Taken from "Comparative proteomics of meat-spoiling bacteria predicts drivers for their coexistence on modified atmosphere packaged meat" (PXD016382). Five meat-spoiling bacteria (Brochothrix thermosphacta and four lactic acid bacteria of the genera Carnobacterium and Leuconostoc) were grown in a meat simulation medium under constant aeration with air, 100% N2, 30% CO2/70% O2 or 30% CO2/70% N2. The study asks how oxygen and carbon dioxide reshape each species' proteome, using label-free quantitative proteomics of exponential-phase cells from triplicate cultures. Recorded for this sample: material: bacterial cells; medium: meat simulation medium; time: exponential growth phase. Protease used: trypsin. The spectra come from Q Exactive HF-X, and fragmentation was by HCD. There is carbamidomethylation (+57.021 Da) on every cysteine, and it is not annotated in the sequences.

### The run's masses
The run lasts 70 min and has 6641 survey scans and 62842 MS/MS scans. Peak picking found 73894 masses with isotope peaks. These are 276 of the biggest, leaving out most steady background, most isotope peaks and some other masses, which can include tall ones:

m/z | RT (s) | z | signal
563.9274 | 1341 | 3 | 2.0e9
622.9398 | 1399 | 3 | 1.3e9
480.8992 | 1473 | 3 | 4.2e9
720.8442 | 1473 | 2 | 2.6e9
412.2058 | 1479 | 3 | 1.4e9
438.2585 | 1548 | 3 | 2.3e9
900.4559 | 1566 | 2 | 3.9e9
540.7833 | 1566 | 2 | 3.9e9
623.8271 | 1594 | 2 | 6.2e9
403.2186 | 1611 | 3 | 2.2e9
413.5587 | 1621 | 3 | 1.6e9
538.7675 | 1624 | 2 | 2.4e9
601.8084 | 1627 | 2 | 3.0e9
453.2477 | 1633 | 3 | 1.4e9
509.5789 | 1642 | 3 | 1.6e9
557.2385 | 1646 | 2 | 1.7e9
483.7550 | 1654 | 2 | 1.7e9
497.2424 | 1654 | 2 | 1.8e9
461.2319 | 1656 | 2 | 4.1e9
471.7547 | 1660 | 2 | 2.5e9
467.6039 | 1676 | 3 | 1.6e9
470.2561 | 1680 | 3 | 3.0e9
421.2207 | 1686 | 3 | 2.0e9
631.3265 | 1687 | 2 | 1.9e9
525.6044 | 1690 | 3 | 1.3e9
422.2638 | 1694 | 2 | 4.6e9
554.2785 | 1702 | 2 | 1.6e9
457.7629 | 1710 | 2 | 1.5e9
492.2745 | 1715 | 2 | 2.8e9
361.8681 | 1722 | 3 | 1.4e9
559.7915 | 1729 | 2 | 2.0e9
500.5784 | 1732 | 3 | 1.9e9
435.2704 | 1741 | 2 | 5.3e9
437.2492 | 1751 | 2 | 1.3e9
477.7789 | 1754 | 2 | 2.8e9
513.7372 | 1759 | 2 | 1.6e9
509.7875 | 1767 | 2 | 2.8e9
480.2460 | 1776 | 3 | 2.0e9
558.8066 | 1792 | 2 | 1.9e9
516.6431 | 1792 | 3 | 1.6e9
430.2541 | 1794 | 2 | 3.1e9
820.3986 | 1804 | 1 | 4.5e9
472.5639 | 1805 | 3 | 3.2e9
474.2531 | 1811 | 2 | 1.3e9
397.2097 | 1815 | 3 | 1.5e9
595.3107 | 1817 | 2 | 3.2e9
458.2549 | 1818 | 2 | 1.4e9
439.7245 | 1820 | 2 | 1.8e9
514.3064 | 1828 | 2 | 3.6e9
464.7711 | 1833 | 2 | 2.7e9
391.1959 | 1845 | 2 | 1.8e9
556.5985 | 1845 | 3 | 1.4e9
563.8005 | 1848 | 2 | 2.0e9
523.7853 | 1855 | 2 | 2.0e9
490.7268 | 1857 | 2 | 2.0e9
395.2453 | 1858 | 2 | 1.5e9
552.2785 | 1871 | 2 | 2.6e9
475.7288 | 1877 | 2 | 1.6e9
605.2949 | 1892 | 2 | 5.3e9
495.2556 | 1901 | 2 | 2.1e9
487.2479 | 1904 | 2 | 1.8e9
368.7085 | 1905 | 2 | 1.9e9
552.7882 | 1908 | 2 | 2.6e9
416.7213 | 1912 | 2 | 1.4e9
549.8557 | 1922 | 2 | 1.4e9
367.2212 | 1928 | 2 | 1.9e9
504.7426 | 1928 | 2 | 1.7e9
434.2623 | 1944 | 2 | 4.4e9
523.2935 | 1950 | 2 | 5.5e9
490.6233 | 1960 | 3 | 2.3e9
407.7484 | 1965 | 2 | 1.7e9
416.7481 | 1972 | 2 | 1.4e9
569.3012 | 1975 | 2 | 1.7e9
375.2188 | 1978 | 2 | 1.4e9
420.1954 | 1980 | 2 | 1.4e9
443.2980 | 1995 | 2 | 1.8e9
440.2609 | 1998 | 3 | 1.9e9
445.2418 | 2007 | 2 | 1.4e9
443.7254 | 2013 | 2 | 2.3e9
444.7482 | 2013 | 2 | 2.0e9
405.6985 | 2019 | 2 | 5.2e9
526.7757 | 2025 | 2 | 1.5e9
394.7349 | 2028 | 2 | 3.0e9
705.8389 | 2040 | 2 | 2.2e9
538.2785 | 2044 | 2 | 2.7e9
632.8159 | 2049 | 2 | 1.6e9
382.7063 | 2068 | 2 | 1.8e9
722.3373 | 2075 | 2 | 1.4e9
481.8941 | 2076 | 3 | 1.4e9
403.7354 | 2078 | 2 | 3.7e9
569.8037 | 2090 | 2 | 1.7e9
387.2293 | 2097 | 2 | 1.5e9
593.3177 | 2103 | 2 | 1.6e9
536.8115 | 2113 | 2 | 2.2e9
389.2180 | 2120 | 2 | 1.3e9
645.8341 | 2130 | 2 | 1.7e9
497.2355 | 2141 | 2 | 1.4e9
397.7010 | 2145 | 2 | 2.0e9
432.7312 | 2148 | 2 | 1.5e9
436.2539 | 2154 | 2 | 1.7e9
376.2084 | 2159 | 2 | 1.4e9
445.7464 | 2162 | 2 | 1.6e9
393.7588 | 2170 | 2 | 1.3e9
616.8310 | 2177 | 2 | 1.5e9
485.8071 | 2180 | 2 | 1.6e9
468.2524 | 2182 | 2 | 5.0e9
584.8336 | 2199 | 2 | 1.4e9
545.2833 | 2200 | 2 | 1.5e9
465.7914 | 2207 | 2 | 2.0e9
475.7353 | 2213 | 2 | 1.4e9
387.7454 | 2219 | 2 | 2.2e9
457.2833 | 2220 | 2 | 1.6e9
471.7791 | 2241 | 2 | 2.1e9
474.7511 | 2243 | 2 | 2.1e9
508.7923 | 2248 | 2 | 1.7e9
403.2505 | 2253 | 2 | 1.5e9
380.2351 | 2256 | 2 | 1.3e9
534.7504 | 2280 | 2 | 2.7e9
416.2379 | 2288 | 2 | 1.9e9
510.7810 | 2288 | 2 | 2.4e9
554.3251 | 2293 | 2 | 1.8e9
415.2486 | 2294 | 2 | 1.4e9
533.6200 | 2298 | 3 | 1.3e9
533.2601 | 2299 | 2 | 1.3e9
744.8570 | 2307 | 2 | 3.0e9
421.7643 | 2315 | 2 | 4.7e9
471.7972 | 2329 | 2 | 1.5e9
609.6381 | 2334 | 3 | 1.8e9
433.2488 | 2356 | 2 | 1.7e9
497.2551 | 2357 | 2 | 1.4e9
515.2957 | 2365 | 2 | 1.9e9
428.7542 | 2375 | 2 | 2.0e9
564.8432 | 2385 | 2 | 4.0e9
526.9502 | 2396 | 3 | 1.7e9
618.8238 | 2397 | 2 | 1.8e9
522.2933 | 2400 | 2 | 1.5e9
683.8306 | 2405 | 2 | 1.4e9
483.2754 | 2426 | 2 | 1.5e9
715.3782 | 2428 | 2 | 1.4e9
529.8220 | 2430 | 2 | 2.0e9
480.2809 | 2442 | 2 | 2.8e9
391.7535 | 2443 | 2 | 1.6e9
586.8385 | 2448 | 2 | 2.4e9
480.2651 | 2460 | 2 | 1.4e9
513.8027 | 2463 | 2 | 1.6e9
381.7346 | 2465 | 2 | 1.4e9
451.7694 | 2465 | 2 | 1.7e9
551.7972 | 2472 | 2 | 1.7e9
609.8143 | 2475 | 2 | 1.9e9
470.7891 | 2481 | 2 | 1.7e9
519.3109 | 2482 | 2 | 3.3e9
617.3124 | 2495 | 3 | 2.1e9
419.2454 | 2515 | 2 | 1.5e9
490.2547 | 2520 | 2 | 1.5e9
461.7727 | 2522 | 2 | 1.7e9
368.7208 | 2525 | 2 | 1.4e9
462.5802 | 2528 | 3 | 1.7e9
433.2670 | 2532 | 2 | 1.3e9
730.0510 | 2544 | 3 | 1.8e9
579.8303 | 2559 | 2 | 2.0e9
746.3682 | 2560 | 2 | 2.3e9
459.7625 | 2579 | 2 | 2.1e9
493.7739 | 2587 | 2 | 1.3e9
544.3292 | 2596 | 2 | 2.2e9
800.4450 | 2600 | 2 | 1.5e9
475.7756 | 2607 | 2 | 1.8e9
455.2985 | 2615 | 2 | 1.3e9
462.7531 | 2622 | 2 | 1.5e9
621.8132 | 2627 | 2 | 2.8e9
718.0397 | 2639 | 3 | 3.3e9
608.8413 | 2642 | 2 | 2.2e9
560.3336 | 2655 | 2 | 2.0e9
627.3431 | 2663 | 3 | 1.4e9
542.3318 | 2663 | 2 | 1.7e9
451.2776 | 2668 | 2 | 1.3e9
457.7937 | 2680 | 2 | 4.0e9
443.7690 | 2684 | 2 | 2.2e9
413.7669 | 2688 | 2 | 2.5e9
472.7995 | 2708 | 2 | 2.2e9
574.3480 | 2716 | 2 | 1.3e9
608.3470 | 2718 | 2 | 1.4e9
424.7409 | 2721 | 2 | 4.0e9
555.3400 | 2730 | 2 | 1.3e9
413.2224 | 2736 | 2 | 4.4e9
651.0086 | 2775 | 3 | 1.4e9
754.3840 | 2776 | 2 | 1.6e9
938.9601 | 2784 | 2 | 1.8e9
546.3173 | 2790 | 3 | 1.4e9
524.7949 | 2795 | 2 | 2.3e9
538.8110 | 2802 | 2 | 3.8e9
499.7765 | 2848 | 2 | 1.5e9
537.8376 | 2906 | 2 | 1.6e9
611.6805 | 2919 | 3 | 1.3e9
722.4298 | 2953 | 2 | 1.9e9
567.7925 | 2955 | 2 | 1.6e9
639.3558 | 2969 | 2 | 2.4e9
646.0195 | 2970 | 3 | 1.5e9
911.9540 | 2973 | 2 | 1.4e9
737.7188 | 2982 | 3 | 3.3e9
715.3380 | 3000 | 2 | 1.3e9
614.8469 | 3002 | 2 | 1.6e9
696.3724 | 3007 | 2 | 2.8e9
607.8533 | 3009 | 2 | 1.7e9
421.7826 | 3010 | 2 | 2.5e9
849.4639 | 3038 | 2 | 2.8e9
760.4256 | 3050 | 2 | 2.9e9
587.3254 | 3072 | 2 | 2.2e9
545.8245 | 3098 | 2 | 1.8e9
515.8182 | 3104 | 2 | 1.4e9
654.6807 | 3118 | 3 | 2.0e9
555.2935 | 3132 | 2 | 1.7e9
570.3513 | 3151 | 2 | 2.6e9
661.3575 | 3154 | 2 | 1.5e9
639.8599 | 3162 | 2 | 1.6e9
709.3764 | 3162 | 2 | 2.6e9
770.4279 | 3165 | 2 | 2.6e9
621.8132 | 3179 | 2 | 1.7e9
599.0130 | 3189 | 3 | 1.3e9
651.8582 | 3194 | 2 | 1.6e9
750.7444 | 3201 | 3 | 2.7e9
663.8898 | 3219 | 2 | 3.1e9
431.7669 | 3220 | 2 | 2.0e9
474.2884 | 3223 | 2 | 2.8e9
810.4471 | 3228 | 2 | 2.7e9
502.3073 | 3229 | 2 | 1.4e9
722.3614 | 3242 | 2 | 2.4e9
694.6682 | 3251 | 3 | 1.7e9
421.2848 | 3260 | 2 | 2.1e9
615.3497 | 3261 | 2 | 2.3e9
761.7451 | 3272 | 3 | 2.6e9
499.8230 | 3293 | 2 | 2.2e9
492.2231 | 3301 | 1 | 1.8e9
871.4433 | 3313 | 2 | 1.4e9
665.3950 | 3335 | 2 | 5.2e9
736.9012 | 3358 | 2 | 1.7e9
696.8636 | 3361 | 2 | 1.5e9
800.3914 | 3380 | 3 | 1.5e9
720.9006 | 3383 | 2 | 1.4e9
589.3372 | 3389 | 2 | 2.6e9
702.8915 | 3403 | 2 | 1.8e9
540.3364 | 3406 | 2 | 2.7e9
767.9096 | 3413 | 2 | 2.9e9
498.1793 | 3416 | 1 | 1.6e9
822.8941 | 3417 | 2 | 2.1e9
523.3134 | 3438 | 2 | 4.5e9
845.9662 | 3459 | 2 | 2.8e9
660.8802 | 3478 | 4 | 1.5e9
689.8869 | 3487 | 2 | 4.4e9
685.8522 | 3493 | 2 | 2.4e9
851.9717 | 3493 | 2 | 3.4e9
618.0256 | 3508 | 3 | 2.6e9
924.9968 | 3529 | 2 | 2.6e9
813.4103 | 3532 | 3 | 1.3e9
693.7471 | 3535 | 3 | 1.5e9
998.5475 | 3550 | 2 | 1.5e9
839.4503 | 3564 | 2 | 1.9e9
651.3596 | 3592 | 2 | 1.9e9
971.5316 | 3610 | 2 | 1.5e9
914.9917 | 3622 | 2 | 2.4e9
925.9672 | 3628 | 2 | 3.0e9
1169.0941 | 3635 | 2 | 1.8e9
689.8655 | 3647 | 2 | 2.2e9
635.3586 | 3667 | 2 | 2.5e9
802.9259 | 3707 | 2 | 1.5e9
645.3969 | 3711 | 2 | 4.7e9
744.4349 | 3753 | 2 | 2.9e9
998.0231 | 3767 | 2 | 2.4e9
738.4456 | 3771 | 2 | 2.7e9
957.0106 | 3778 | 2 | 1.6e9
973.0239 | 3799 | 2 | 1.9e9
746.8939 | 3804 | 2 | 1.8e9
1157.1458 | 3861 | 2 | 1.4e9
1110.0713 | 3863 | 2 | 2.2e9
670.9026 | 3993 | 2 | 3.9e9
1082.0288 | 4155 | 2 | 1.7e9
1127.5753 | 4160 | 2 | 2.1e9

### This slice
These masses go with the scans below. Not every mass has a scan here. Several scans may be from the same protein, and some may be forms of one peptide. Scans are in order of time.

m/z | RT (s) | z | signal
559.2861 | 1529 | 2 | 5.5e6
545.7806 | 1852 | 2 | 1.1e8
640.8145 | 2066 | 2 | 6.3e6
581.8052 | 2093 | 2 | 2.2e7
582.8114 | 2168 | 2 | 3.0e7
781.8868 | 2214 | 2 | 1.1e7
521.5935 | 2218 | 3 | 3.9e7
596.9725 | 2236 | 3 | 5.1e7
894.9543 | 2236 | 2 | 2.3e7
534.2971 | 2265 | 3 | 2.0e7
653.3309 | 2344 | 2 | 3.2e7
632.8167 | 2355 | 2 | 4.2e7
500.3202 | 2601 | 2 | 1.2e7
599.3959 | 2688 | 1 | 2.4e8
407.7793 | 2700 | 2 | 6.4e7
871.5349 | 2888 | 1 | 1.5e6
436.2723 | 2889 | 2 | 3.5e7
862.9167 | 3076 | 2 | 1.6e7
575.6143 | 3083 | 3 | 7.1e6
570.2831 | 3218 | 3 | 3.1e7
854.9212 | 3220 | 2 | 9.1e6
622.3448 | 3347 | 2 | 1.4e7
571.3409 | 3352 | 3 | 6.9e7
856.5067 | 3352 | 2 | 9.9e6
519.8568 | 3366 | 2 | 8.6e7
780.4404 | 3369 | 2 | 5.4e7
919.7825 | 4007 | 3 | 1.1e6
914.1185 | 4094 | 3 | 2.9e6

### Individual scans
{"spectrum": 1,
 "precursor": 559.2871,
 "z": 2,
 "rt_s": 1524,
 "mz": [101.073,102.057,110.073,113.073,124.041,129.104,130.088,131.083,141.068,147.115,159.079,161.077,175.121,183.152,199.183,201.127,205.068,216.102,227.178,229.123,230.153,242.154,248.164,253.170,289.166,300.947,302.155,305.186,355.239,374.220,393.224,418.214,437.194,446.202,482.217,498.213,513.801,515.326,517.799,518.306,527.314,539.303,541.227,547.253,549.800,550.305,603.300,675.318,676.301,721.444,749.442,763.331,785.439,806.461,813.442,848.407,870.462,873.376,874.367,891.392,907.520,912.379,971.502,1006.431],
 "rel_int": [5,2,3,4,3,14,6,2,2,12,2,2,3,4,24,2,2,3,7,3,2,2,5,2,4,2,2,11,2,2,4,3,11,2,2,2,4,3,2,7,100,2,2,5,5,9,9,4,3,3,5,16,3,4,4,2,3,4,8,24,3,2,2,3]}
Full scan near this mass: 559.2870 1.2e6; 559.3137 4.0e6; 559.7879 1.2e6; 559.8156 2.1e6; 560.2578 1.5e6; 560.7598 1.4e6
Candidate sequences:
1) LIQSEEENR | 99%
Fragment matches:
* 101.07 = imm Q
* 102.06 = imm E
* 175.12 = y1
* 199.18 = a2
* 227.18 = b2
* 289.17 = y2
* 355.24 = b3
* 418.21 = y3
* 437.19 = y7-H2O^2+
* 446.20 = y7^2+
* 547.25 = y4
* 676.30 = y5
* 763.33 = y6
* 873.38 = y7-H2O
* 874.37 = y7-NH3
* 891.39 = y7

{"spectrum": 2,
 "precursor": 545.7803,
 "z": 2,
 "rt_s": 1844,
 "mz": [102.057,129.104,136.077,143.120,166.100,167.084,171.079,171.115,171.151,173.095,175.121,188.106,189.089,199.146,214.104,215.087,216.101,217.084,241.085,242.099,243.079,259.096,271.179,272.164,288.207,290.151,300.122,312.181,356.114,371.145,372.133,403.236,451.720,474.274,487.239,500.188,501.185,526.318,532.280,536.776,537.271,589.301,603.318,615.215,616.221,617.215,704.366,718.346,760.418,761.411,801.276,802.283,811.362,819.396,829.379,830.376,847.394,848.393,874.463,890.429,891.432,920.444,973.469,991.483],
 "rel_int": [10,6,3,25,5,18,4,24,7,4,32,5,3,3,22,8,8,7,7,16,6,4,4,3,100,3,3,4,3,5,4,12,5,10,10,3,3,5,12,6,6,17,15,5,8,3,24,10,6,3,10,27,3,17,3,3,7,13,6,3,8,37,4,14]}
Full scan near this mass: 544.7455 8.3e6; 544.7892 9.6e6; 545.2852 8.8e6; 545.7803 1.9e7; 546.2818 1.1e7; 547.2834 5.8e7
Candidate sequences:
1) VATDTAELDR | 99%
Fragment matches:
* 102.06 = imm E
* 143.12 = a2
* 171.12 = b2
* 175.12 = y1
* 272.16 = b3
* 290.15 = y2
* 403.24 = y3
* 451.72 = y8-H2O^2+
* 487.24 = y9-H2O^2+
* 532.28 = y4
* 536.78 = precursor-H2O^2+
* 537.27 = precursor-NH3^2+
* 603.32 = y5
* 704.37 = y6
* 819.40 = y7
* 920.44 = y8
* 973.47 = y9-H2O
* 991.48 = y9

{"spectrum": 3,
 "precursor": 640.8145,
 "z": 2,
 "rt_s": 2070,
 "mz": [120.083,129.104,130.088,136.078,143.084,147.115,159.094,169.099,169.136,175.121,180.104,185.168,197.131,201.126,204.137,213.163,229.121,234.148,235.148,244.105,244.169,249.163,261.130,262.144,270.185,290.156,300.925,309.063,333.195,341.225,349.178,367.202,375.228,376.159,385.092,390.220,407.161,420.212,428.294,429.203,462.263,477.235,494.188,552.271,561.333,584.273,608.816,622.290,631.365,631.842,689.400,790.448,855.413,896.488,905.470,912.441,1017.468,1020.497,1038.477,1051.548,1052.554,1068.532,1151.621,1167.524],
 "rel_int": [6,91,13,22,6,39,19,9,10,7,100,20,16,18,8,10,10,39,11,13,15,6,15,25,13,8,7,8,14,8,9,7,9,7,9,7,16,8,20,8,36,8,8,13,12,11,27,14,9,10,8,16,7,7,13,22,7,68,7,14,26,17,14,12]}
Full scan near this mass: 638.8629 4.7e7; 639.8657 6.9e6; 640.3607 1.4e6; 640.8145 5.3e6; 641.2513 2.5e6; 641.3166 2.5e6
Candidate sequences:
1) LM[Oxidation]DDTQVSIDK | 99%
Fragment matches:
* 129.10 = y1-H2O
* 130.09 = y1-NH3
* 147.12 = y1
* 197.13 = b2-CH4SO
* 261.13 = b2
* 262.14 = y2
* 375.23 = y3
* 376.16 = b3
* 462.26 = y4
* 552.27 = y10-CH4SO^2+
* 561.33 = y5
* 584.27 = y10^2+
* 608.82 = precursor-CH4SO^2+
* 790.45 = y7
* 905.47 = y8
* 1020.50 = y9

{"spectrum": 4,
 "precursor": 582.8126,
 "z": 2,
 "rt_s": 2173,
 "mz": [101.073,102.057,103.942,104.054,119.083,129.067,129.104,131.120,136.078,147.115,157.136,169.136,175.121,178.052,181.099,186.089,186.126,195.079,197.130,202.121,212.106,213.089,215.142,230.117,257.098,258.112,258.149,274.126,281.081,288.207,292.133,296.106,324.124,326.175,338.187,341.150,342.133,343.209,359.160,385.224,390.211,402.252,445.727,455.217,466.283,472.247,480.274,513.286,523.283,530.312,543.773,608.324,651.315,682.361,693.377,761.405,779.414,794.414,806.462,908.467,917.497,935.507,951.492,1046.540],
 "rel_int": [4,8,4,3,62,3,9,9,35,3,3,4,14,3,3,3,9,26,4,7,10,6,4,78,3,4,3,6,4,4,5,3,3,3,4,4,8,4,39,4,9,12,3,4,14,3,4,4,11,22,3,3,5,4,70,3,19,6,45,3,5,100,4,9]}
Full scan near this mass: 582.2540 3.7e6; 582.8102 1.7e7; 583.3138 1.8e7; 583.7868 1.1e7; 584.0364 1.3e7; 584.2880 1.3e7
Candidate sequences:
1) TQEIYQNIR | 99%
Fragment matches:
* 101.07 = imm Q
* 102.06 = imm E
* 136.08 = imm Y
* 175.12 = y1
* 202.12 = a2
* 212.11 = b2-H2O
* 213.09 = b2-NH3
* 230.12 = b2
* 258.11 = int(QE)
* 288.21 = y2
* 292.13 = int(YQ)
* 341.15 = b3-H2O
* 342.13 = b3-NH3
* 359.16 = b3
* 385.22 = y3-NH3
* 402.25 = y3
* 455.22 = b4-NH3
* 472.25 = b4
* 513.29 = y4-NH3
* 523.28 = y8-H2O^2+
* 530.31 = y4
* 693.38 = y5
* 806.46 = y6
* 917.50 = y7-H2O
* 935.51 = y7
* 1046.54 = y8-NH3

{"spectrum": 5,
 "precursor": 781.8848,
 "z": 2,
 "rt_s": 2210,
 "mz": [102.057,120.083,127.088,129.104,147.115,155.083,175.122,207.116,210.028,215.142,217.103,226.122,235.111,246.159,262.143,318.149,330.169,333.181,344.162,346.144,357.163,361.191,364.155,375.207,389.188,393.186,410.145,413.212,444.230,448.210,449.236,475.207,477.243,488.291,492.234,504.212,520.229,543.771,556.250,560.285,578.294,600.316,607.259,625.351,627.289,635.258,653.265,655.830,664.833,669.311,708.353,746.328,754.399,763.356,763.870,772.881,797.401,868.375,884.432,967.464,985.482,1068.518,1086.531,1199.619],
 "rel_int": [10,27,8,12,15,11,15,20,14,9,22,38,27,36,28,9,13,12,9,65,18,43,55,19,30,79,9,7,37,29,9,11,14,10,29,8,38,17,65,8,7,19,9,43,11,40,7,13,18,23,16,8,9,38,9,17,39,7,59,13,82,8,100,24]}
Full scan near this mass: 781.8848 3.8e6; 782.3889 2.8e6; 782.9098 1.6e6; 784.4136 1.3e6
Candidate sequences:
1) FSELTTSGDHIEAR | 99%
Fragment matches:
* 102.06 = imm E
* 120.08 = imm F
* 175.12 = y1
* 207.12 = a2
* 215.14 = int(LT)
* 217.10 = b2-H2O
* 235.11 = b2
* 246.16 = y2
* 330.17 = int(SEL)
* 346.14 = b3-H2O
* 364.16 = b3
* 375.21 = y3
* 477.24 = b4
* 488.29 = y4
* 543.77 = y10^2+
* 560.29 = b5-H2O
* 578.29 = b5
* 600.32 = y11^2+
* 625.35 = y5
* 655.83 = y12-H2O^2+
* 664.83 = y12^2+
* 708.35 = y13^2+
* 772.88 = precursor-H2O^2+
* 797.40 = y7
* 884.43 = y8
* 967.46 = y9-H2O
* 985.48 = y9
* 1068.52 = y10-H2O
* 1086.53 = y10
* 1199.62 = y11

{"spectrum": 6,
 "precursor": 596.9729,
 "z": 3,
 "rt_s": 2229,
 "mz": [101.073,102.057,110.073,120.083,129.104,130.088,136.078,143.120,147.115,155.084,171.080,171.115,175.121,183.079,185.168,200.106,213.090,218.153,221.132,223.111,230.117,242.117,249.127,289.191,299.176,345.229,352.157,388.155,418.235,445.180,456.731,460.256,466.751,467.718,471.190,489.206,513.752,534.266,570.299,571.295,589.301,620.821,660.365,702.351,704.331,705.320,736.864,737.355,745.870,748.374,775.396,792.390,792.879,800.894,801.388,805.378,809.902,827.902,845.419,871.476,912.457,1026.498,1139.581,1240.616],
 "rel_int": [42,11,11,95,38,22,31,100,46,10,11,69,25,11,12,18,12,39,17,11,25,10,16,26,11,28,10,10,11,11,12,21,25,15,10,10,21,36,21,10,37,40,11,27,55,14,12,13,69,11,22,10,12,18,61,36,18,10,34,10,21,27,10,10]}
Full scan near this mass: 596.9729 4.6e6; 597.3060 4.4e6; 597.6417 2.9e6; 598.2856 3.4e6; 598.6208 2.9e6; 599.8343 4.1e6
Candidate sequences:
1) VAQSYTLNHDELEAAK | 99%
Fragment matches:
* 101.07 = imm Q
* 102.06 = imm E
* 110.07 = imm H
* 129.10 = y1-H2O
* 130.09 = y1-NH3
* 136.08 = imm Y
* 143.12 = a2
* 147.12 = y1
* 171.12 = b2
* 200.11 = int(AQ)
* 218.15 = y2
* 289.19 = y3
* 299.18 = b3
* 352.16 = int(SYT)
* 418.24 = y4
* 456.73 = y8^2+
* 513.75 = y9^2+
* 570.30 = y10^2+
* 620.82 = y11^2+
* 660.37 = y6
* 702.35 = y12^2+
* 736.86 = y13-H2O^2+
* 737.36 = y13-NH3^2+
* 745.87 = y13^2+
* 775.40 = y7
* 800.89 = y14-H2O^2+
* 801.39 = y14-NH3^2+
* 809.90 = y14^2+
* 845.42 = y15^2+
* 912.46 = y8
* 1026.50 = y9
* 1139.58 = y10

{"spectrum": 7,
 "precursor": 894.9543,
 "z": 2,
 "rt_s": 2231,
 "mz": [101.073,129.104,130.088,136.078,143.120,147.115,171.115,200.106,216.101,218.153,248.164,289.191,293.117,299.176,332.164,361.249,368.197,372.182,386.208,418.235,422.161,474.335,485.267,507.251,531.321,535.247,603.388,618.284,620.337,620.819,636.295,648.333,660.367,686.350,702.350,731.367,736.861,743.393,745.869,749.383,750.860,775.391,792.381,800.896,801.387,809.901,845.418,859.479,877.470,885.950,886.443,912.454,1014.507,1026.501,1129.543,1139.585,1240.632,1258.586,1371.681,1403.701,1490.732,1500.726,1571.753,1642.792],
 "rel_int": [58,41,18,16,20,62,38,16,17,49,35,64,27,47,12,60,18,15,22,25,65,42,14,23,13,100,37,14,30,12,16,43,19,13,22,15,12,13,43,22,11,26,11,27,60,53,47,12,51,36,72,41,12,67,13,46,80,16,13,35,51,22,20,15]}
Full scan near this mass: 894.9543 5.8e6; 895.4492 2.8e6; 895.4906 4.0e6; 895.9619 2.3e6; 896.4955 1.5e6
The same neutral mass as scan 6, in a different charge state and at about the same time. The peaks in common include scan 6's y8, y9, y10, y11^2+, y12^2+, y13^2+, y14^2+ and y15^2+.
Candidate sequences:
1) VAQSYTLNHDELEAAK | 99%
Fragment matches:
* 101.07 = imm Q
* 129.10 = y1-H2O
* 130.09 = y1-NH3
* 136.08 = imm Y
* 143.12 = a2
* 147.12 = y1
* 171.12 = b2
* 200.11 = int(AQ)
* 216.10 = int(QS)
* 218.15 = y2
* 289.19 = y3
* 299.18 = b3
* 368.20 = b4-H2O
* 372.18 = int(ELE)
* 386.21 = b4
* 418.24 = y4
* 531.32 = y5
* 620.82 = y11^2+
* 660.37 = y6
* 702.35 = y12^2+
* 736.86 = y13-H2O^2+
* 745.87 = y13^2+
* 750.86 = b13^2+
* 775.39 = y7
* 800.90 = y14-H2O^2+
* 801.39 = y14-NH3^2+
* 809.90 = y14^2+
* 845.42 = y15^2+
* 885.95 = precursor-H2O^2+
* 886.44 = precursor-NH3^2+
* 912.45 = y8
* 1014.51 = b9
* 1026.50 = y9
* 1129.54 = b10
* 1139.59 = y10
* 1240.63 = y11
* 1258.59 = b11
* 1371.68 = b12
* 1403.70 = y12
* 1490.73 = y13
* 1500.73 = b13
* 1571.75 = b14
* 1642.79 = b15

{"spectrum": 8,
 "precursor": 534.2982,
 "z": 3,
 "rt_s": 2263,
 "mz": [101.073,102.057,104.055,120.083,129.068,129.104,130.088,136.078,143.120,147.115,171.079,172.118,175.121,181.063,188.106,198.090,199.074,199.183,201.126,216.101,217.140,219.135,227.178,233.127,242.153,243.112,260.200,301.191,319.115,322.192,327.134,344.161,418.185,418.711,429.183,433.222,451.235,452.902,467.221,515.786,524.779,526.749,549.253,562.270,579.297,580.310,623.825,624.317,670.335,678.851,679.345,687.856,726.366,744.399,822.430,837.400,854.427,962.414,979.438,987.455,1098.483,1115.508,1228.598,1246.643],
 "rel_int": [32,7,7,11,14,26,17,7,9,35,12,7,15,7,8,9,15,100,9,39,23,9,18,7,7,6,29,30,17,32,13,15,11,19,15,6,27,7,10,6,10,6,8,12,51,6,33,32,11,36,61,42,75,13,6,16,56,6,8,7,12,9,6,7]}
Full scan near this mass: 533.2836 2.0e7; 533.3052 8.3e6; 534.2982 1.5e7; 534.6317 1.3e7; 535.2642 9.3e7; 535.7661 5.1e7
Compared with scan 1, this peptide measures about 483.31 Da heavier. Shared peaks include that scan's b2. Shifted by that mass, divided by the ion's charge: scan 1's y6 to 1246.64 (y10 here), y7^2+ to 687.86 (y11^2+ here).
Candidate sequences:
1) LIQSEEENRLEIK | 99%
Fragment matches:
* 101.07 = imm Q
* 102.06 = imm E
* 129.10 = y1-H2O
* 130.09 = y1-NH3
* 147.12 = y1
* 199.18 = a2
* 227.18 = b2
* 260.20 = y2
* 515.79 = y8^2+
* 580.31 = y9^2+
* 623.83 = y10^2+
* 678.85 = y11-H2O^2+
* 679.35 = y11-NH3^2+
* 687.86 = y11^2+
* 744.40 = y12^2+
* 1246.64 = y10
Likely interfering peptide: TNQFQEFR [z=2] - y1 175.12, b2 216.10, y2 322.19, b3 344.16, y3 451.24, y4 579.30, y5 726.37, y6 854.43

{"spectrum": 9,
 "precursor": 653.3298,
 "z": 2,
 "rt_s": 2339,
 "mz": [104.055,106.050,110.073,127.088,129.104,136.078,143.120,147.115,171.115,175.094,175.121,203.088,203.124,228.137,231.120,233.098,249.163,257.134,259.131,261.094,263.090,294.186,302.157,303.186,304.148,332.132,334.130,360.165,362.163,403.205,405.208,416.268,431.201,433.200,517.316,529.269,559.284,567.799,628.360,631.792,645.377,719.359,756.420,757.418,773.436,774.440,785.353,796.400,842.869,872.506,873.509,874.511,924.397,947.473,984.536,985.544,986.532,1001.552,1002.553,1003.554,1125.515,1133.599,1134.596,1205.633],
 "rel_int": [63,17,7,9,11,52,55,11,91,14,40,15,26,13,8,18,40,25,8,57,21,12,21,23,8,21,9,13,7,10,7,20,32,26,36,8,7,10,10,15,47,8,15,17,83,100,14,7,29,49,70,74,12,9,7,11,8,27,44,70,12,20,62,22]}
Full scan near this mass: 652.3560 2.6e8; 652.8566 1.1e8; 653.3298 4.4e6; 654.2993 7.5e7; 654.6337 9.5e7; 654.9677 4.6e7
Candidate sequences:
1) MVQDIETNIDK | 90%
Fragment matches:
* 104.06 = imm M
* 129.10 = y1-H2O
* 147.12 = y1
* 203.12 = a2
* 231.12 = b2
* 529.27 = y9-H2O^2+
* 719.36 = y6
* 947.47 = y8

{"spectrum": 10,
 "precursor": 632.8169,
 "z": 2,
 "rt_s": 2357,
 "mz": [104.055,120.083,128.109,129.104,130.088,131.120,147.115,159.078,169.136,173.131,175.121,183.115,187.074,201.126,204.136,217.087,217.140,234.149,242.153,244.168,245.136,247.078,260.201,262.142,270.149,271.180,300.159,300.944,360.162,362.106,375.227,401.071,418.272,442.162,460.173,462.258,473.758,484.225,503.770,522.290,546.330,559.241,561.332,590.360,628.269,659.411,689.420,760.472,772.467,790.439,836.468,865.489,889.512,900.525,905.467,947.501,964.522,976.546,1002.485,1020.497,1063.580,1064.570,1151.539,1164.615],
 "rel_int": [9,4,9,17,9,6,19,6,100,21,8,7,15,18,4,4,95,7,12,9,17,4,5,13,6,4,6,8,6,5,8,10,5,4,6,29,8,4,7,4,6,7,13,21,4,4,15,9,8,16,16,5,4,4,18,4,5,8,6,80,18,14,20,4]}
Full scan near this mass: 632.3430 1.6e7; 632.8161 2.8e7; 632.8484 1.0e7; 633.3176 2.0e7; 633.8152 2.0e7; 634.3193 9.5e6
Relative to scan 3, the neutral mass is about 16.00 Da lighter. The peaks in common include that scan's y1, y2, y3, y4, y5, y7, y8 and y9. Moved by the same mass: scan 3's b2 to 245.14, b3 to 360.16.
Candidate sequences:
1) LMDDTQVSIDK | 99%
Fragment matches:
* 104.06 = imm M
* 129.10 = y1-H2O
* 130.09 = y1-NH3
* 147.12 = y1
* 217.14 = a2
* 245.14 = b2
* 247.08 = int(MD)
* 262.14 = y2
* 360.16 = b3
* 362.11 = int(MDD)
* 375.23 = y3
* 460.17 = int(DDTQ)
* 462.26 = y4
* 561.33 = y5
* 790.44 = y7
* 905.47 = y8
* 1002.49 = y9-H2O
* 1020.50 = y9
* 1151.54 = y10
Likely interfering peptide: VTSSETIQALSK [z=2] - b2 201.13, y2 234.15, y4 418.27, y5 546.33, y6 659.41, y8 889.51, y9 976.55, y10 1063.58, y11 1164.62

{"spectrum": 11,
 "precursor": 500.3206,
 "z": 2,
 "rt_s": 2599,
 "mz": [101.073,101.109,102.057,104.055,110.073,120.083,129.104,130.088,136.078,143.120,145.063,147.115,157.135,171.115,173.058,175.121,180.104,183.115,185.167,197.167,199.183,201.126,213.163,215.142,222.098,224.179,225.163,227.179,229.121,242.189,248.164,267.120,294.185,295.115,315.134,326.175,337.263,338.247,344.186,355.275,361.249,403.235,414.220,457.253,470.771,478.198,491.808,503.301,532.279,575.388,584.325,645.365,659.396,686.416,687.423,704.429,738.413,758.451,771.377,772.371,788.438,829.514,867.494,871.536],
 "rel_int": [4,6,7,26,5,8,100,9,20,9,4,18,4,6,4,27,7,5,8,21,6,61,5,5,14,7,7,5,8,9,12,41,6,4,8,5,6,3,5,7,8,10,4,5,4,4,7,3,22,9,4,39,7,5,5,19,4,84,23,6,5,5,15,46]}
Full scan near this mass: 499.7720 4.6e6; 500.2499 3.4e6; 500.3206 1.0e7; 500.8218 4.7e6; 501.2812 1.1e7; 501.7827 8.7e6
Candidate sequences:
1) KLLIEIDR | 99%
Fragment matches:
* 101.11 = a1
* 102.06 = imm E
* 175.12 = y1
* 224.18 = b2-H2O
* 225.16 = b2-NH3
* 242.19 = b2
* 337.26 = b3-H2O
* 338.25 = b3-NH3
* 355.28 = b3
* 403.24 = y3
* 491.81 = precursor-NH3^2+
* 532.28 = y4
* 645.37 = y5
* 758.45 = y6
* 871.54 = y7

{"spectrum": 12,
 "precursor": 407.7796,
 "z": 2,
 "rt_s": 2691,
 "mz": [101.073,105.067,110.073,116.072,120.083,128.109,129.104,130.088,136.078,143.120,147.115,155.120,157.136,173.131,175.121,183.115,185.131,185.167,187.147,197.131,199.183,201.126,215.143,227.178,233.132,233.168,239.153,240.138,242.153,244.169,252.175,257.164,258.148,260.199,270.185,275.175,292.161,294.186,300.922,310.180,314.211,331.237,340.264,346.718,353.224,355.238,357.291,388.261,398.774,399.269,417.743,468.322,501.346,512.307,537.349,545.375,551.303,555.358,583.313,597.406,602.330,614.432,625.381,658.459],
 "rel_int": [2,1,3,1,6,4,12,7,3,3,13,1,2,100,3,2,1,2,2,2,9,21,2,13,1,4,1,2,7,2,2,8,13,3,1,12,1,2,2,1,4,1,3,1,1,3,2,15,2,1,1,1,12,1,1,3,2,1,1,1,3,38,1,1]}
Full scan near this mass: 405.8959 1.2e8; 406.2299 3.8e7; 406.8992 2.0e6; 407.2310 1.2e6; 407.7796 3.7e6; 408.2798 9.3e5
Candidate sequences:
1) SILLIQK | 80%
Fragment matches:
* 101.07 = imm Q
* 129.10 = y1-H2O
* 130.09 = y1-NH3
* 147.12 = y1
* 173.13 = a2
* 183.12 = b2-H2O
* 199.18 = int(IL-CO)
* 201.13 = b2
* 227.18 = int(IL)
* 242.15 = int(IQ)
* 257.16 = y2-H2O
* 258.15 = y2-NH3
* 275.18 = y2
* 314.21 = b3
* 340.26 = int(ILL)
* 355.24 = int(LIQ)
* 388.26 = y3
* 398.77 = precursor-H2O^2+
* 399.27 = precursor-NH3^2+
* 468.32 = int(LLIQ)
* 501.35 = y4
* 597.41 = y5-NH3
* 614.43 = y5

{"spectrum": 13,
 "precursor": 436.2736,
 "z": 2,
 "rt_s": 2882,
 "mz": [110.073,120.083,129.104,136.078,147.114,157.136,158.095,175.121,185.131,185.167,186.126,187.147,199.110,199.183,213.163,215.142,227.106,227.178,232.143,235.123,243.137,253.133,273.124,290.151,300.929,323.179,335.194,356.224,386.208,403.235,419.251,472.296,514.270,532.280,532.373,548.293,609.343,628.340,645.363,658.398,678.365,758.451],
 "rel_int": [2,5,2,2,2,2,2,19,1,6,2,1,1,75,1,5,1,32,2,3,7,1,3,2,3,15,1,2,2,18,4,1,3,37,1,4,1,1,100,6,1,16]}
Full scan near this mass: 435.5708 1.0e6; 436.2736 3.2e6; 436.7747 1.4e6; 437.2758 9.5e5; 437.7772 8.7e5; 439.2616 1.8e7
Against scan 11, this peptide measures about 128.09 Da lighter. The peaks in common include that scan's y1, y3, y4, y5 and y6. Moved by the same mass: that scan's b3 to 227.18 (b2 here).
Candidate sequences:
1) LLIEIDR | 99%
Fragment matches:
* 158.10 = y1-NH3
* 175.12 = y1
* 199.18 = a2
* 215.14 = int(IE-CO)
* 227.18 = b2
* 243.14 = int(IE)
* 273.12 = y2-NH3
* 290.15 = y2
* 356.22 = int(LIE)
* 386.21 = y3-NH3
* 403.24 = y3
* 514.27 = y4-H2O
* 532.28 = y4
* 628.34 = y5-NH3
* 645.36 = y5
* 758.45 = y6

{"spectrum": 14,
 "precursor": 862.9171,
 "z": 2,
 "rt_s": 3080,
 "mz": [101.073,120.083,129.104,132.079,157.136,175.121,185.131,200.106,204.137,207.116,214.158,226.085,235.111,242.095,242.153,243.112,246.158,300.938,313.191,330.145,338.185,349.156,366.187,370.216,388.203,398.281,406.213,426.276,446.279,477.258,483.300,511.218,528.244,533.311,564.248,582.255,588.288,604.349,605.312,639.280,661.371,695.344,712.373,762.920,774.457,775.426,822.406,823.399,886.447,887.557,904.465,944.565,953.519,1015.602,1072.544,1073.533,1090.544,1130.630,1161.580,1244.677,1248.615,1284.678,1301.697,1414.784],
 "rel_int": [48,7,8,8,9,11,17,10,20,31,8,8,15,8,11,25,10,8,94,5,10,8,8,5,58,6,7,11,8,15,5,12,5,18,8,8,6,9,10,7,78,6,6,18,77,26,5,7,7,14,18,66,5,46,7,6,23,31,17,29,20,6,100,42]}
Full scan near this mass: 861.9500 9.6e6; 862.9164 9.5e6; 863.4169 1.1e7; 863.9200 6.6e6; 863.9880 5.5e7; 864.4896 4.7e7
Candidate sequences:
1) M[Oxidation]FEDYLTHVIGNNR | 60%
Fragment matches:
* 120.08 = imm F
* 175.12 = y1

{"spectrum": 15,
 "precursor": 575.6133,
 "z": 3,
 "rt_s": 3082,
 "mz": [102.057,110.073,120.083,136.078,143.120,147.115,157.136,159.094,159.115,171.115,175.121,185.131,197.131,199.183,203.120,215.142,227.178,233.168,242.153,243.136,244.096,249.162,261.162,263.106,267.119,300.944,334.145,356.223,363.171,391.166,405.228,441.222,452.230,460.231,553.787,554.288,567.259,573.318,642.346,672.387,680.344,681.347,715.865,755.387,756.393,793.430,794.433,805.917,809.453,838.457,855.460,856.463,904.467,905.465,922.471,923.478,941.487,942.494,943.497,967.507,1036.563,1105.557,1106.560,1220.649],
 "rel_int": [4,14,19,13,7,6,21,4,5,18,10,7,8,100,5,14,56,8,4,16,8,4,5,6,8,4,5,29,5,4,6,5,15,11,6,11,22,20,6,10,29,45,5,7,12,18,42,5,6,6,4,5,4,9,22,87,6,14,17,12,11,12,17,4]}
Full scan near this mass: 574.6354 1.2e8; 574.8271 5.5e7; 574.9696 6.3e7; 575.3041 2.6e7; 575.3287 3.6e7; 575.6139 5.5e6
Candidate sequences:
1) M[Oxidation]FEDYLTHVIGNNR | 90%
Fragment matches:
* 102.06 = imm E
* 110.07 = imm H
* 120.08 = imm F
* 136.08 = imm Y
* 175.12 = y1
* 267.12 = a2
* 405.23 = y7^2+
* 460.23 = y4
* 573.32 = y5
* 672.39 = y6
* 715.87 = y12^2+
* 809.45 = y7
Likely interfering peptide: LLEIIDNYR [z=2] - b2 227.18, b3 356.22, y3 452.23, y4 567.26, y5 680.34, y6 793.43, y7 922.47

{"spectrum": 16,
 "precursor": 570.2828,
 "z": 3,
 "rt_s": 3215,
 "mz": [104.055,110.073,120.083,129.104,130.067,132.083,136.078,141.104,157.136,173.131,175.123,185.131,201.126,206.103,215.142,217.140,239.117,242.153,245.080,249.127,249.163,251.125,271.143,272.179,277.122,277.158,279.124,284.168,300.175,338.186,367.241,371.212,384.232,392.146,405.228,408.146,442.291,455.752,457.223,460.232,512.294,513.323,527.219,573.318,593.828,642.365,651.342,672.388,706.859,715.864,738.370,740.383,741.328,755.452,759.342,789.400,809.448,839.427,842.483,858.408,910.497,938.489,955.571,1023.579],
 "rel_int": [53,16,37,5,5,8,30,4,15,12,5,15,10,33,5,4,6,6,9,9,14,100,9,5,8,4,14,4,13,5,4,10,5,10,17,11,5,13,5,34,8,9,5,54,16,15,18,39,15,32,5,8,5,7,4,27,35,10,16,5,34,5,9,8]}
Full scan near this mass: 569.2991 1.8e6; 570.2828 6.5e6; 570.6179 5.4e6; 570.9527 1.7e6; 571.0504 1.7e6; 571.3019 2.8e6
Against scan 15, this peptide measures about 15.99 Da lighter. Recurring here: that scan's y1, y4, y5, y6, y7, y7^2+ and y12^2+.
Candidate sequences:
1) MFEDYLTHVIGNNR | 99%
Fragment matches:
* 104.06 = imm M
* 110.07 = imm H
* 120.08 = imm F
* 136.08 = imm Y
* 175.12 = y1
* 215.14 = int(LT)
* 239.12 = int(TH)
* 245.08 = int(ED)
* 249.13 = int(FE-CO)
* 249.16 = int(YL-CO)
* 251.13 = a2
* 277.12 = int(FE)
* 277.16 = int(YL)
* 338.19 = int(THV)
* 384.23 = int(VIGN)
* 405.23 = y7^2+
* 408.15 = int(EDY)
* 455.75 = y8^2+
* 460.23 = y4
* 512.29 = y9^2+
* 573.32 = y5
* 593.83 = y10^2+
* 651.34 = y11^2+
* 672.39 = y6
* 706.86 = y12-H2O^2+
* 715.86 = y12^2+
* 789.40 = y13^2+
* 809.45 = y7
* 910.50 = y8
* 1023.58 = y9
Likely interfering peptide: AILSLEAPIGR [z=2] - b2 185.13, y5 513.32, y6 642.37, y7 755.45, y8 842.48, y9 955.57

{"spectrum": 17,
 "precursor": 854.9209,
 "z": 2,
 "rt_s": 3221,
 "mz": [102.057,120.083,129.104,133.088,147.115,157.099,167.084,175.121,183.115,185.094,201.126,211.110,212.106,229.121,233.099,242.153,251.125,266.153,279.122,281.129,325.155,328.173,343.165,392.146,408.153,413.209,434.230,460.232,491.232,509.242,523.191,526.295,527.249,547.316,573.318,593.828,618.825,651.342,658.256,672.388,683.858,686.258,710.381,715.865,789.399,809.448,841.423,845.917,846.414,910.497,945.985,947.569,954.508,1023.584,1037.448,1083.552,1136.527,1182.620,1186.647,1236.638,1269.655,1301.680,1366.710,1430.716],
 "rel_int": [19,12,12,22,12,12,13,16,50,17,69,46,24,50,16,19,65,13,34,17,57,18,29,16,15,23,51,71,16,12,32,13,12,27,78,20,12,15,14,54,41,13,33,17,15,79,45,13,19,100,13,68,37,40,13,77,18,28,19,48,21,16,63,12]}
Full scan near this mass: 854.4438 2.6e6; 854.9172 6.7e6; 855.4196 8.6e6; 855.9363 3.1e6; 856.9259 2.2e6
Same neutral mass as scan 16, in a different charge state and at about the same time. Shared peaks include scan 16's y6, y7, y8, y9, y10^2+, y11^2+, y12^2+ and y13^2+.
Candidate sequences:
1) MFEDYLTHVIGNNR | 99%
Fragment matches:
* 102.06 = imm E
* 120.08 = imm F
* 175.12 = y1
* 251.13 = a2
* 279.12 = b2
* 460.23 = y4
* 523.19 = b4
* 573.32 = y5
* 593.83 = y10^2+
* 651.34 = y11^2+
* 672.39 = y6
* 686.26 = b5
* 715.87 = y12^2+
* 789.40 = y13^2+
* 809.45 = y7
* 845.92 = precursor-H2O^2+
* 846.41 = precursor-NH3^2+
* 910.50 = y8
* 1023.58 = y9
* 1037.45 = b8
* 1136.53 = b9
* 1186.65 = y10
* 1301.68 = y11
* 1430.72 = y12
Likely interfering peptide: EVNPSVEIMYIGTEK [z=2] - y1 147.12, b2 229.12, b3 343.17, y4 434.23, b5 527.25, y5 547.32, y6 710.38, y7 841.42, y8 954.51, y9 1083.55, y10 1182.62, y11 1269.66, y12 1366.71

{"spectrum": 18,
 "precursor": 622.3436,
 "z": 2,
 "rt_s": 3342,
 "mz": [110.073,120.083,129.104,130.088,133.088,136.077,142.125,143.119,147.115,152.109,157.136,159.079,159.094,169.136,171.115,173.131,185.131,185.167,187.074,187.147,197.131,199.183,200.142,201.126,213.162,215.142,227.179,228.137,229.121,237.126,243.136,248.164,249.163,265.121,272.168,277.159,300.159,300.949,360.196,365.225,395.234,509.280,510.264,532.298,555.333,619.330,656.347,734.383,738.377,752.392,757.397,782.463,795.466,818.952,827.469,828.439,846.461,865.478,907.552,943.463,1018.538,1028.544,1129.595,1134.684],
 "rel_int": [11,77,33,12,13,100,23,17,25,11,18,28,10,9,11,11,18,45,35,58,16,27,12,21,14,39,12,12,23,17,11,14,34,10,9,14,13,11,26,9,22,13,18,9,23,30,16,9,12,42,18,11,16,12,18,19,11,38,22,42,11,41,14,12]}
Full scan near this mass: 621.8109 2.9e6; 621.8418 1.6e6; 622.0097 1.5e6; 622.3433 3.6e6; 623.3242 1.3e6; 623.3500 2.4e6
Candidate sequences:
1) LTYLELDFTK as its M+1 isotope | 99%
Fragment matches:
* 120.08 = imm F
* 129.10 = y1-H2O
* 130.09 = y1-NH3
* 136.08 = imm Y
* 147.12 = y1
* 187.15 = a2
* 197.13 = b2-H2O
* 215.14 = b2
* 248.16 = y2
* 360.20 = b3-H2O
* 395.23 = y3
* 510.26 = y4
* 734.38 = y6-H2O
* 752.39 = y6
* 865.48 = y7
* 1028.54 = y8
* 1129.60 = y9

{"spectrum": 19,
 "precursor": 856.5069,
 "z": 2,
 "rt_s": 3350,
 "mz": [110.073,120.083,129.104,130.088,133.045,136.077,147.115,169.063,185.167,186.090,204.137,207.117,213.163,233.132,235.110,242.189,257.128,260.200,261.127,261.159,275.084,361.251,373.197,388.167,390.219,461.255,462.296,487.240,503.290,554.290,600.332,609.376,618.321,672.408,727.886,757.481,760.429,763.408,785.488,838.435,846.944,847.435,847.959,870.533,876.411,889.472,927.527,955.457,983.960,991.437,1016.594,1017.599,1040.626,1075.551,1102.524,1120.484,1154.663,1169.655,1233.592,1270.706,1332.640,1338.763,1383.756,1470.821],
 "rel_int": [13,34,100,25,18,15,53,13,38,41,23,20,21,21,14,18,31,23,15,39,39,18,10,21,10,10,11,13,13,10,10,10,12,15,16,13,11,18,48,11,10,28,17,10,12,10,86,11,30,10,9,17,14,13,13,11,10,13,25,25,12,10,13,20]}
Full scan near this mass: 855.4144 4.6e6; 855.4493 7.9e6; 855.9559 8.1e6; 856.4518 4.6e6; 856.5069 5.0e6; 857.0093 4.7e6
Candidate sequences:
1) KLSLTEIPVIDEINK | 99%
Fragment matches:
* 129.10 = y1-H2O
* 130.09 = y1-NH3
* 147.12 = y1
* 242.19 = b2
* 261.16 = y2
* 503.29 = y4
* 554.29 = int(PVIDE)
* 618.32 = y5
* 672.41 = b6
* 785.49 = b7
* 927.53 = y8
* 1169.66 = y10
* 1270.71 = y11
* 1338.76 = b12
* 1470.82 = y13
Likely interfering peptide: GQAADNHFLFFTTLK [z=2] - b2 186.09, b3 257.13, y2 260.20, y3 361.25, y4 462.30, y8 1016.59

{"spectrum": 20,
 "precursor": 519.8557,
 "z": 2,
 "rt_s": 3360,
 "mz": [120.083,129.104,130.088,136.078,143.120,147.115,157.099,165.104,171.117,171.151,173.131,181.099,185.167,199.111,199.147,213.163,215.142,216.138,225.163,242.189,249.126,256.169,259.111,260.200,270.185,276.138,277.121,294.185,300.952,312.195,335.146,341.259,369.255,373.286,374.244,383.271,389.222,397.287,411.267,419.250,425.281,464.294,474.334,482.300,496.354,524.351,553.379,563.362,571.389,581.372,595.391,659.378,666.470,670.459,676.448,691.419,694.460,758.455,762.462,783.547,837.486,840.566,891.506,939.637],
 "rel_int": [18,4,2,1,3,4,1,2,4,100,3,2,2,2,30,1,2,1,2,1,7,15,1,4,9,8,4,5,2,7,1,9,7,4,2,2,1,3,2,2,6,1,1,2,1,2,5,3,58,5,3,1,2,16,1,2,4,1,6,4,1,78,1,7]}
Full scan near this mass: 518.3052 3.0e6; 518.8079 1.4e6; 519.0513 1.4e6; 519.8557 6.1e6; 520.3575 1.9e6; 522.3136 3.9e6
Candidate sequences:
1) VVGLVPTLLK | 99%
Fragment matches:
* 129.10 = y1-H2O
* 130.09 = y1-NH3
* 143.12 = int(GL-CO)
* 147.12 = y1
* 157.10 = int(VG)
* 171.12 = int(GL)
* 171.15 = a2
* 181.10 = int(PT-H2O)
* 185.17 = int(LV-CO)
* 199.11 = int(PT)
* 199.15 = b2
* 213.16 = int(LV)
* 215.14 = int(TL)
* 242.19 = y2-H2O
* 256.17 = b3
* 260.20 = y2
* 270.19 = int(VGL)
* 294.19 = int(PTL-H2O)
* 312.20 = int(PTL)
* 341.26 = a4
* 369.26 = b4
* 373.29 = y3
* 383.27 = y7-H2O^2+
* 411.27 = int(LVPT)
* 425.28 = int(PTLL)
* 474.33 = y4
* 553.38 = y5-H2O
* 571.39 = y5
* 670.46 = y6
* 783.55 = y7
* 840.57 = y8
* 939.64 = y9

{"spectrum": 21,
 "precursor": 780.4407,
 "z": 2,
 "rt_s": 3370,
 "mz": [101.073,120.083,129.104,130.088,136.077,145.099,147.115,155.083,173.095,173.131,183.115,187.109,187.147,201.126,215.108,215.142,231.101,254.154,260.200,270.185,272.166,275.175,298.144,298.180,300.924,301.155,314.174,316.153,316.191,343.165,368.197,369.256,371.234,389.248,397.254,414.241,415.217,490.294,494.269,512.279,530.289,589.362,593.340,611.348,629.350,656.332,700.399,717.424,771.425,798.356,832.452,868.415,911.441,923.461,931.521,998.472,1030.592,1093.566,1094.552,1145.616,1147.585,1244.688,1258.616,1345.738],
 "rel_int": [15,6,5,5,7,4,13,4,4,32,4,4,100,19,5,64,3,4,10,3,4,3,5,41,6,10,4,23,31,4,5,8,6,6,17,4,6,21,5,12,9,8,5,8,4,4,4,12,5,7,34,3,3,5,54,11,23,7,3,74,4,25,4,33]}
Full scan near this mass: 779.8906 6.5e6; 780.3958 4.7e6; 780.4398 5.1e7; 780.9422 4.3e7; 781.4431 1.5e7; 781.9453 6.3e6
Candidate sequences:
1) TLTVDVVDQVTELK | 99%
Fragment matches:
* 101.07 = imm Q
* 129.10 = y1-H2O
* 130.09 = y1-NH3
* 147.12 = y1
* 173.13 = int(TV-CO)
* 183.12 = int(TV-H2O)
* 187.15 = a2
* 201.13 = int(TV)
* 215.14 = b2
* 231.10 = int(TE)
* 260.20 = y2
* 298.14 = int(TVD-H2O)
* 298.18 = b3-H2O
* 314.17 = int(VDV)
* 316.15 = int(TVD)
* 316.19 = b3
* 343.17 = int(VDQ)
* 371.23 = y3-H2O
* 389.25 = y3
* 397.25 = b4-H2O
* 490.29 = y4
* 512.28 = b5-H2O
* 530.29 = b5
* 589.36 = y5
* 611.35 = b6-H2O
* 700.40 = y6-NH3
* 717.42 = y6
* 832.45 = y7
* 931.52 = y8
* 1030.59 = y9
* 1145.62 = y10
* 1244.69 = y11
* 1345.74 = y12
Likely interfering peptide: TAQLFSLSCFEGAK [z=2] - b2 173.10, y3 275.18, b3 301.16, b4 414.24, y7 798.36, y8 911.44, y9 998.47

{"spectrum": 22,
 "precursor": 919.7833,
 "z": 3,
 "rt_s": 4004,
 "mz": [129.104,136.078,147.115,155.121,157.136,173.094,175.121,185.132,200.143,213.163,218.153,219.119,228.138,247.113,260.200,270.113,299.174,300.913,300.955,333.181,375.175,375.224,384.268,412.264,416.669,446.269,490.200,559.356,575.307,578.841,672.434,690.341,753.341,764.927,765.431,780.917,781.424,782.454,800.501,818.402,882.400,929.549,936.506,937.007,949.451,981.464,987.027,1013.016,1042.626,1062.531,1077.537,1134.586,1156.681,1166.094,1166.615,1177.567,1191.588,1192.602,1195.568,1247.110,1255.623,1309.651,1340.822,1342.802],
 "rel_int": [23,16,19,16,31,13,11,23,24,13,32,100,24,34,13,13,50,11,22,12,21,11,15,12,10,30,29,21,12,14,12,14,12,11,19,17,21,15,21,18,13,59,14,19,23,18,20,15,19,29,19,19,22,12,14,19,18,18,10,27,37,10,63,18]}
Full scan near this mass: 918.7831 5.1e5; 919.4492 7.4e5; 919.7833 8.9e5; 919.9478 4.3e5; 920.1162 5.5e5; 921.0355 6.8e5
Candidate sequences:
1) M[Oxidation]VQDIETNIDKLYDLMQDEIDAK as its M+1 isotope | 99%
Fragment matches:
* 129.10 = y1-H2O
* 136.08 = imm Y
* 147.12 = y1
* 200.14 = y2-H2O
* 218.15 = y2
* 219.12 = a2
* 247.11 = b2
* 333.18 = y3
* 375.18 = b3
* 446.27 = y4
* 490.20 = b4
* 575.31 = y5
* 690.34 = y6
* 818.40 = y7
* 949.45 = y8
* 1013.02 = y17^2+
* 1062.53 = y9
* 1077.54 = y18^2+
* 1177.57 = y10
* 1191.59 = y20^2+
* 1247.11 = y21-NH3^2+
* 1255.62 = y21^2+

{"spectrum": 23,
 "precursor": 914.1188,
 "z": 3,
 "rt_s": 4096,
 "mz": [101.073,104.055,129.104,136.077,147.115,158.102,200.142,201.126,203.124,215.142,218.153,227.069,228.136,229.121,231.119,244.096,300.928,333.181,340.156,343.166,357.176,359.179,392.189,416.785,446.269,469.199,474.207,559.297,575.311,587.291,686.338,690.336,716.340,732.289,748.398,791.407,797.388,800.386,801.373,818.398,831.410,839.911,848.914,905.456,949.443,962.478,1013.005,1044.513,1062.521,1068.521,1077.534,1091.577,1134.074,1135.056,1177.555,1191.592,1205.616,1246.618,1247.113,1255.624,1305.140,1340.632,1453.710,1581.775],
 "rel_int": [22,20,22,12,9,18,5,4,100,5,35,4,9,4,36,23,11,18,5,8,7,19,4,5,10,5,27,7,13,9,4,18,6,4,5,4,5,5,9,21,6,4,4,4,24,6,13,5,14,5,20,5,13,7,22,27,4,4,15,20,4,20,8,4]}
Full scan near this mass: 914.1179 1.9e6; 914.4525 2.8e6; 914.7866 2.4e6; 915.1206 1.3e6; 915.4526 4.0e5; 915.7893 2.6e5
Candidate sequences:
1) MVQDIETNIDKLYDLMQDEIDAK | 99%
Fragment matches:
* 101.07 = imm Q
* 104.06 = imm M
* 129.10 = y1-H2O
* 136.08 = imm Y
* 147.12 = y1
* 200.14 = y2-H2O
* 201.13 = y2-NH3
* 203.12 = a2
* 218.15 = y2
* 228.14 = int(VQ)
* 229.12 = int(DI)
* 231.12 = b2
* 244.10 = int(QD)
* 333.18 = y3
* 343.17 = int(VQD)
* 359.18 = b3
* 392.19 = int(LYD)
* 446.27 = y4
* 474.21 = b4
* 559.30 = a5
* 575.31 = y5
* 587.29 = b5
* 690.34 = y6
* 716.34 = b6
* 791.41 = y13^2+
* 800.39 = y7-H2O
* 801.37 = y7-NH3
* 818.40 = y7
* 831.41 = b14-NH3^2+
* 839.91 = b14^2+
* 848.91 = y14^2+
* 905.46 = y15^2+
* 949.44 = y8
* 962.48 = y16^2+
* 1013.01 = y17^2+
* 1044.51 = b9
* 1062.52 = y9
* 1068.52 = y18-H2O^2+
* 1077.53 = y18^2+
* 1134.07 = y19^2+
* 1177.56 = y10
* 1191.59 = y20^2+
* 1246.62 = y21-H2O^2+
* 1247.11 = y21-NH3^2+
* 1255.62 = y21^2+
* 1305.14 = y22^2+
* 1340.63 = y11
* 1453.71 = y12
* 1581.78 = y13

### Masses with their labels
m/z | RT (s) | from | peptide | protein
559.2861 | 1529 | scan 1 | LIQSEEENR | ezrA
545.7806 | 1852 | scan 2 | VATDTAELDR | ezrA
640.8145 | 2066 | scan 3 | LM[Oxidation]DDTQVSIDK | ezrA
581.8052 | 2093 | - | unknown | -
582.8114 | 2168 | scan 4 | TQEIYQNIR | ezrA
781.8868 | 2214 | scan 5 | FSELTTSGDHIEAR | ezrA
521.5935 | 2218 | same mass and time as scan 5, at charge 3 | FSELTTSGDHIEAR | ezrA
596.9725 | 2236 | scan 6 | VAQSYTLNHDELEAAK | ezrA
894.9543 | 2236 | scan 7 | VAQSYTLNHDELEAAK | ezrA
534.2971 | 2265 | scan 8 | LIQSEEENRLEIK | ezrA
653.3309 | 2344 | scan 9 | MVQDIETNIDK | ezrA
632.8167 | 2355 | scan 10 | LMDDTQVSIDK | ezrA
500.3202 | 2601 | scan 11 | KLLIEIDR | ezrA
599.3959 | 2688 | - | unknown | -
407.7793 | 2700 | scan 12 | SILLIQK (uncertain) | -
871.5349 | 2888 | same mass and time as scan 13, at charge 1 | LLIEIDR | ezrA
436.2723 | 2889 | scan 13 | LLIEIDR | ezrA
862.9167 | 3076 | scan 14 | M[Oxidation]FEDYLTHVIGNNR (uncertain) | ezrA, if the peptide is right
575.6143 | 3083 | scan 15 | M[Oxidation]FEDYLTHVIGNNR | ezrA
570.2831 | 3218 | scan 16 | MFEDYLTHVIGNNR | ezrA
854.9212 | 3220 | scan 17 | MFEDYLTHVIGNNR | ezrA
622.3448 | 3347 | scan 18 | LTYLELDFTK as its M+1 isotope | ezrA
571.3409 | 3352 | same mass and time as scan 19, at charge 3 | KLSLTEIPVIDEINK | ezrA
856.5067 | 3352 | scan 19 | KLSLTEIPVIDEINK | ezrA
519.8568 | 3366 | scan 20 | VVGLVPTLLK | ezrA
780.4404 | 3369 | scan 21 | TLTVDVVDQVTELK | ezrA
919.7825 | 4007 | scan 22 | M[Oxidation]VQDIETNIDKLYDLMQDEIDAK as its M+1 isotope | ezrA
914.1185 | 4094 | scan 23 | MVQDIETNIDKLYDLMQDEIDAK | ezrA

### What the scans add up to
- Scans 1, 2, 3, 4, 5, 6, 7, 8, 9, 10, 11, 13, 15, 16, 17, 18, 19, 20, 21, 22 and 23: 16 peptides of Septation ring formation regulator EzrA (ezrA, A0AAW9JUH8). These scans cover residues 39-53, 114-124, 132-144, 146-154, 175-198, 204-237, 284-306 and 315-352 of its 571 residues. Scan 14 may belong here too.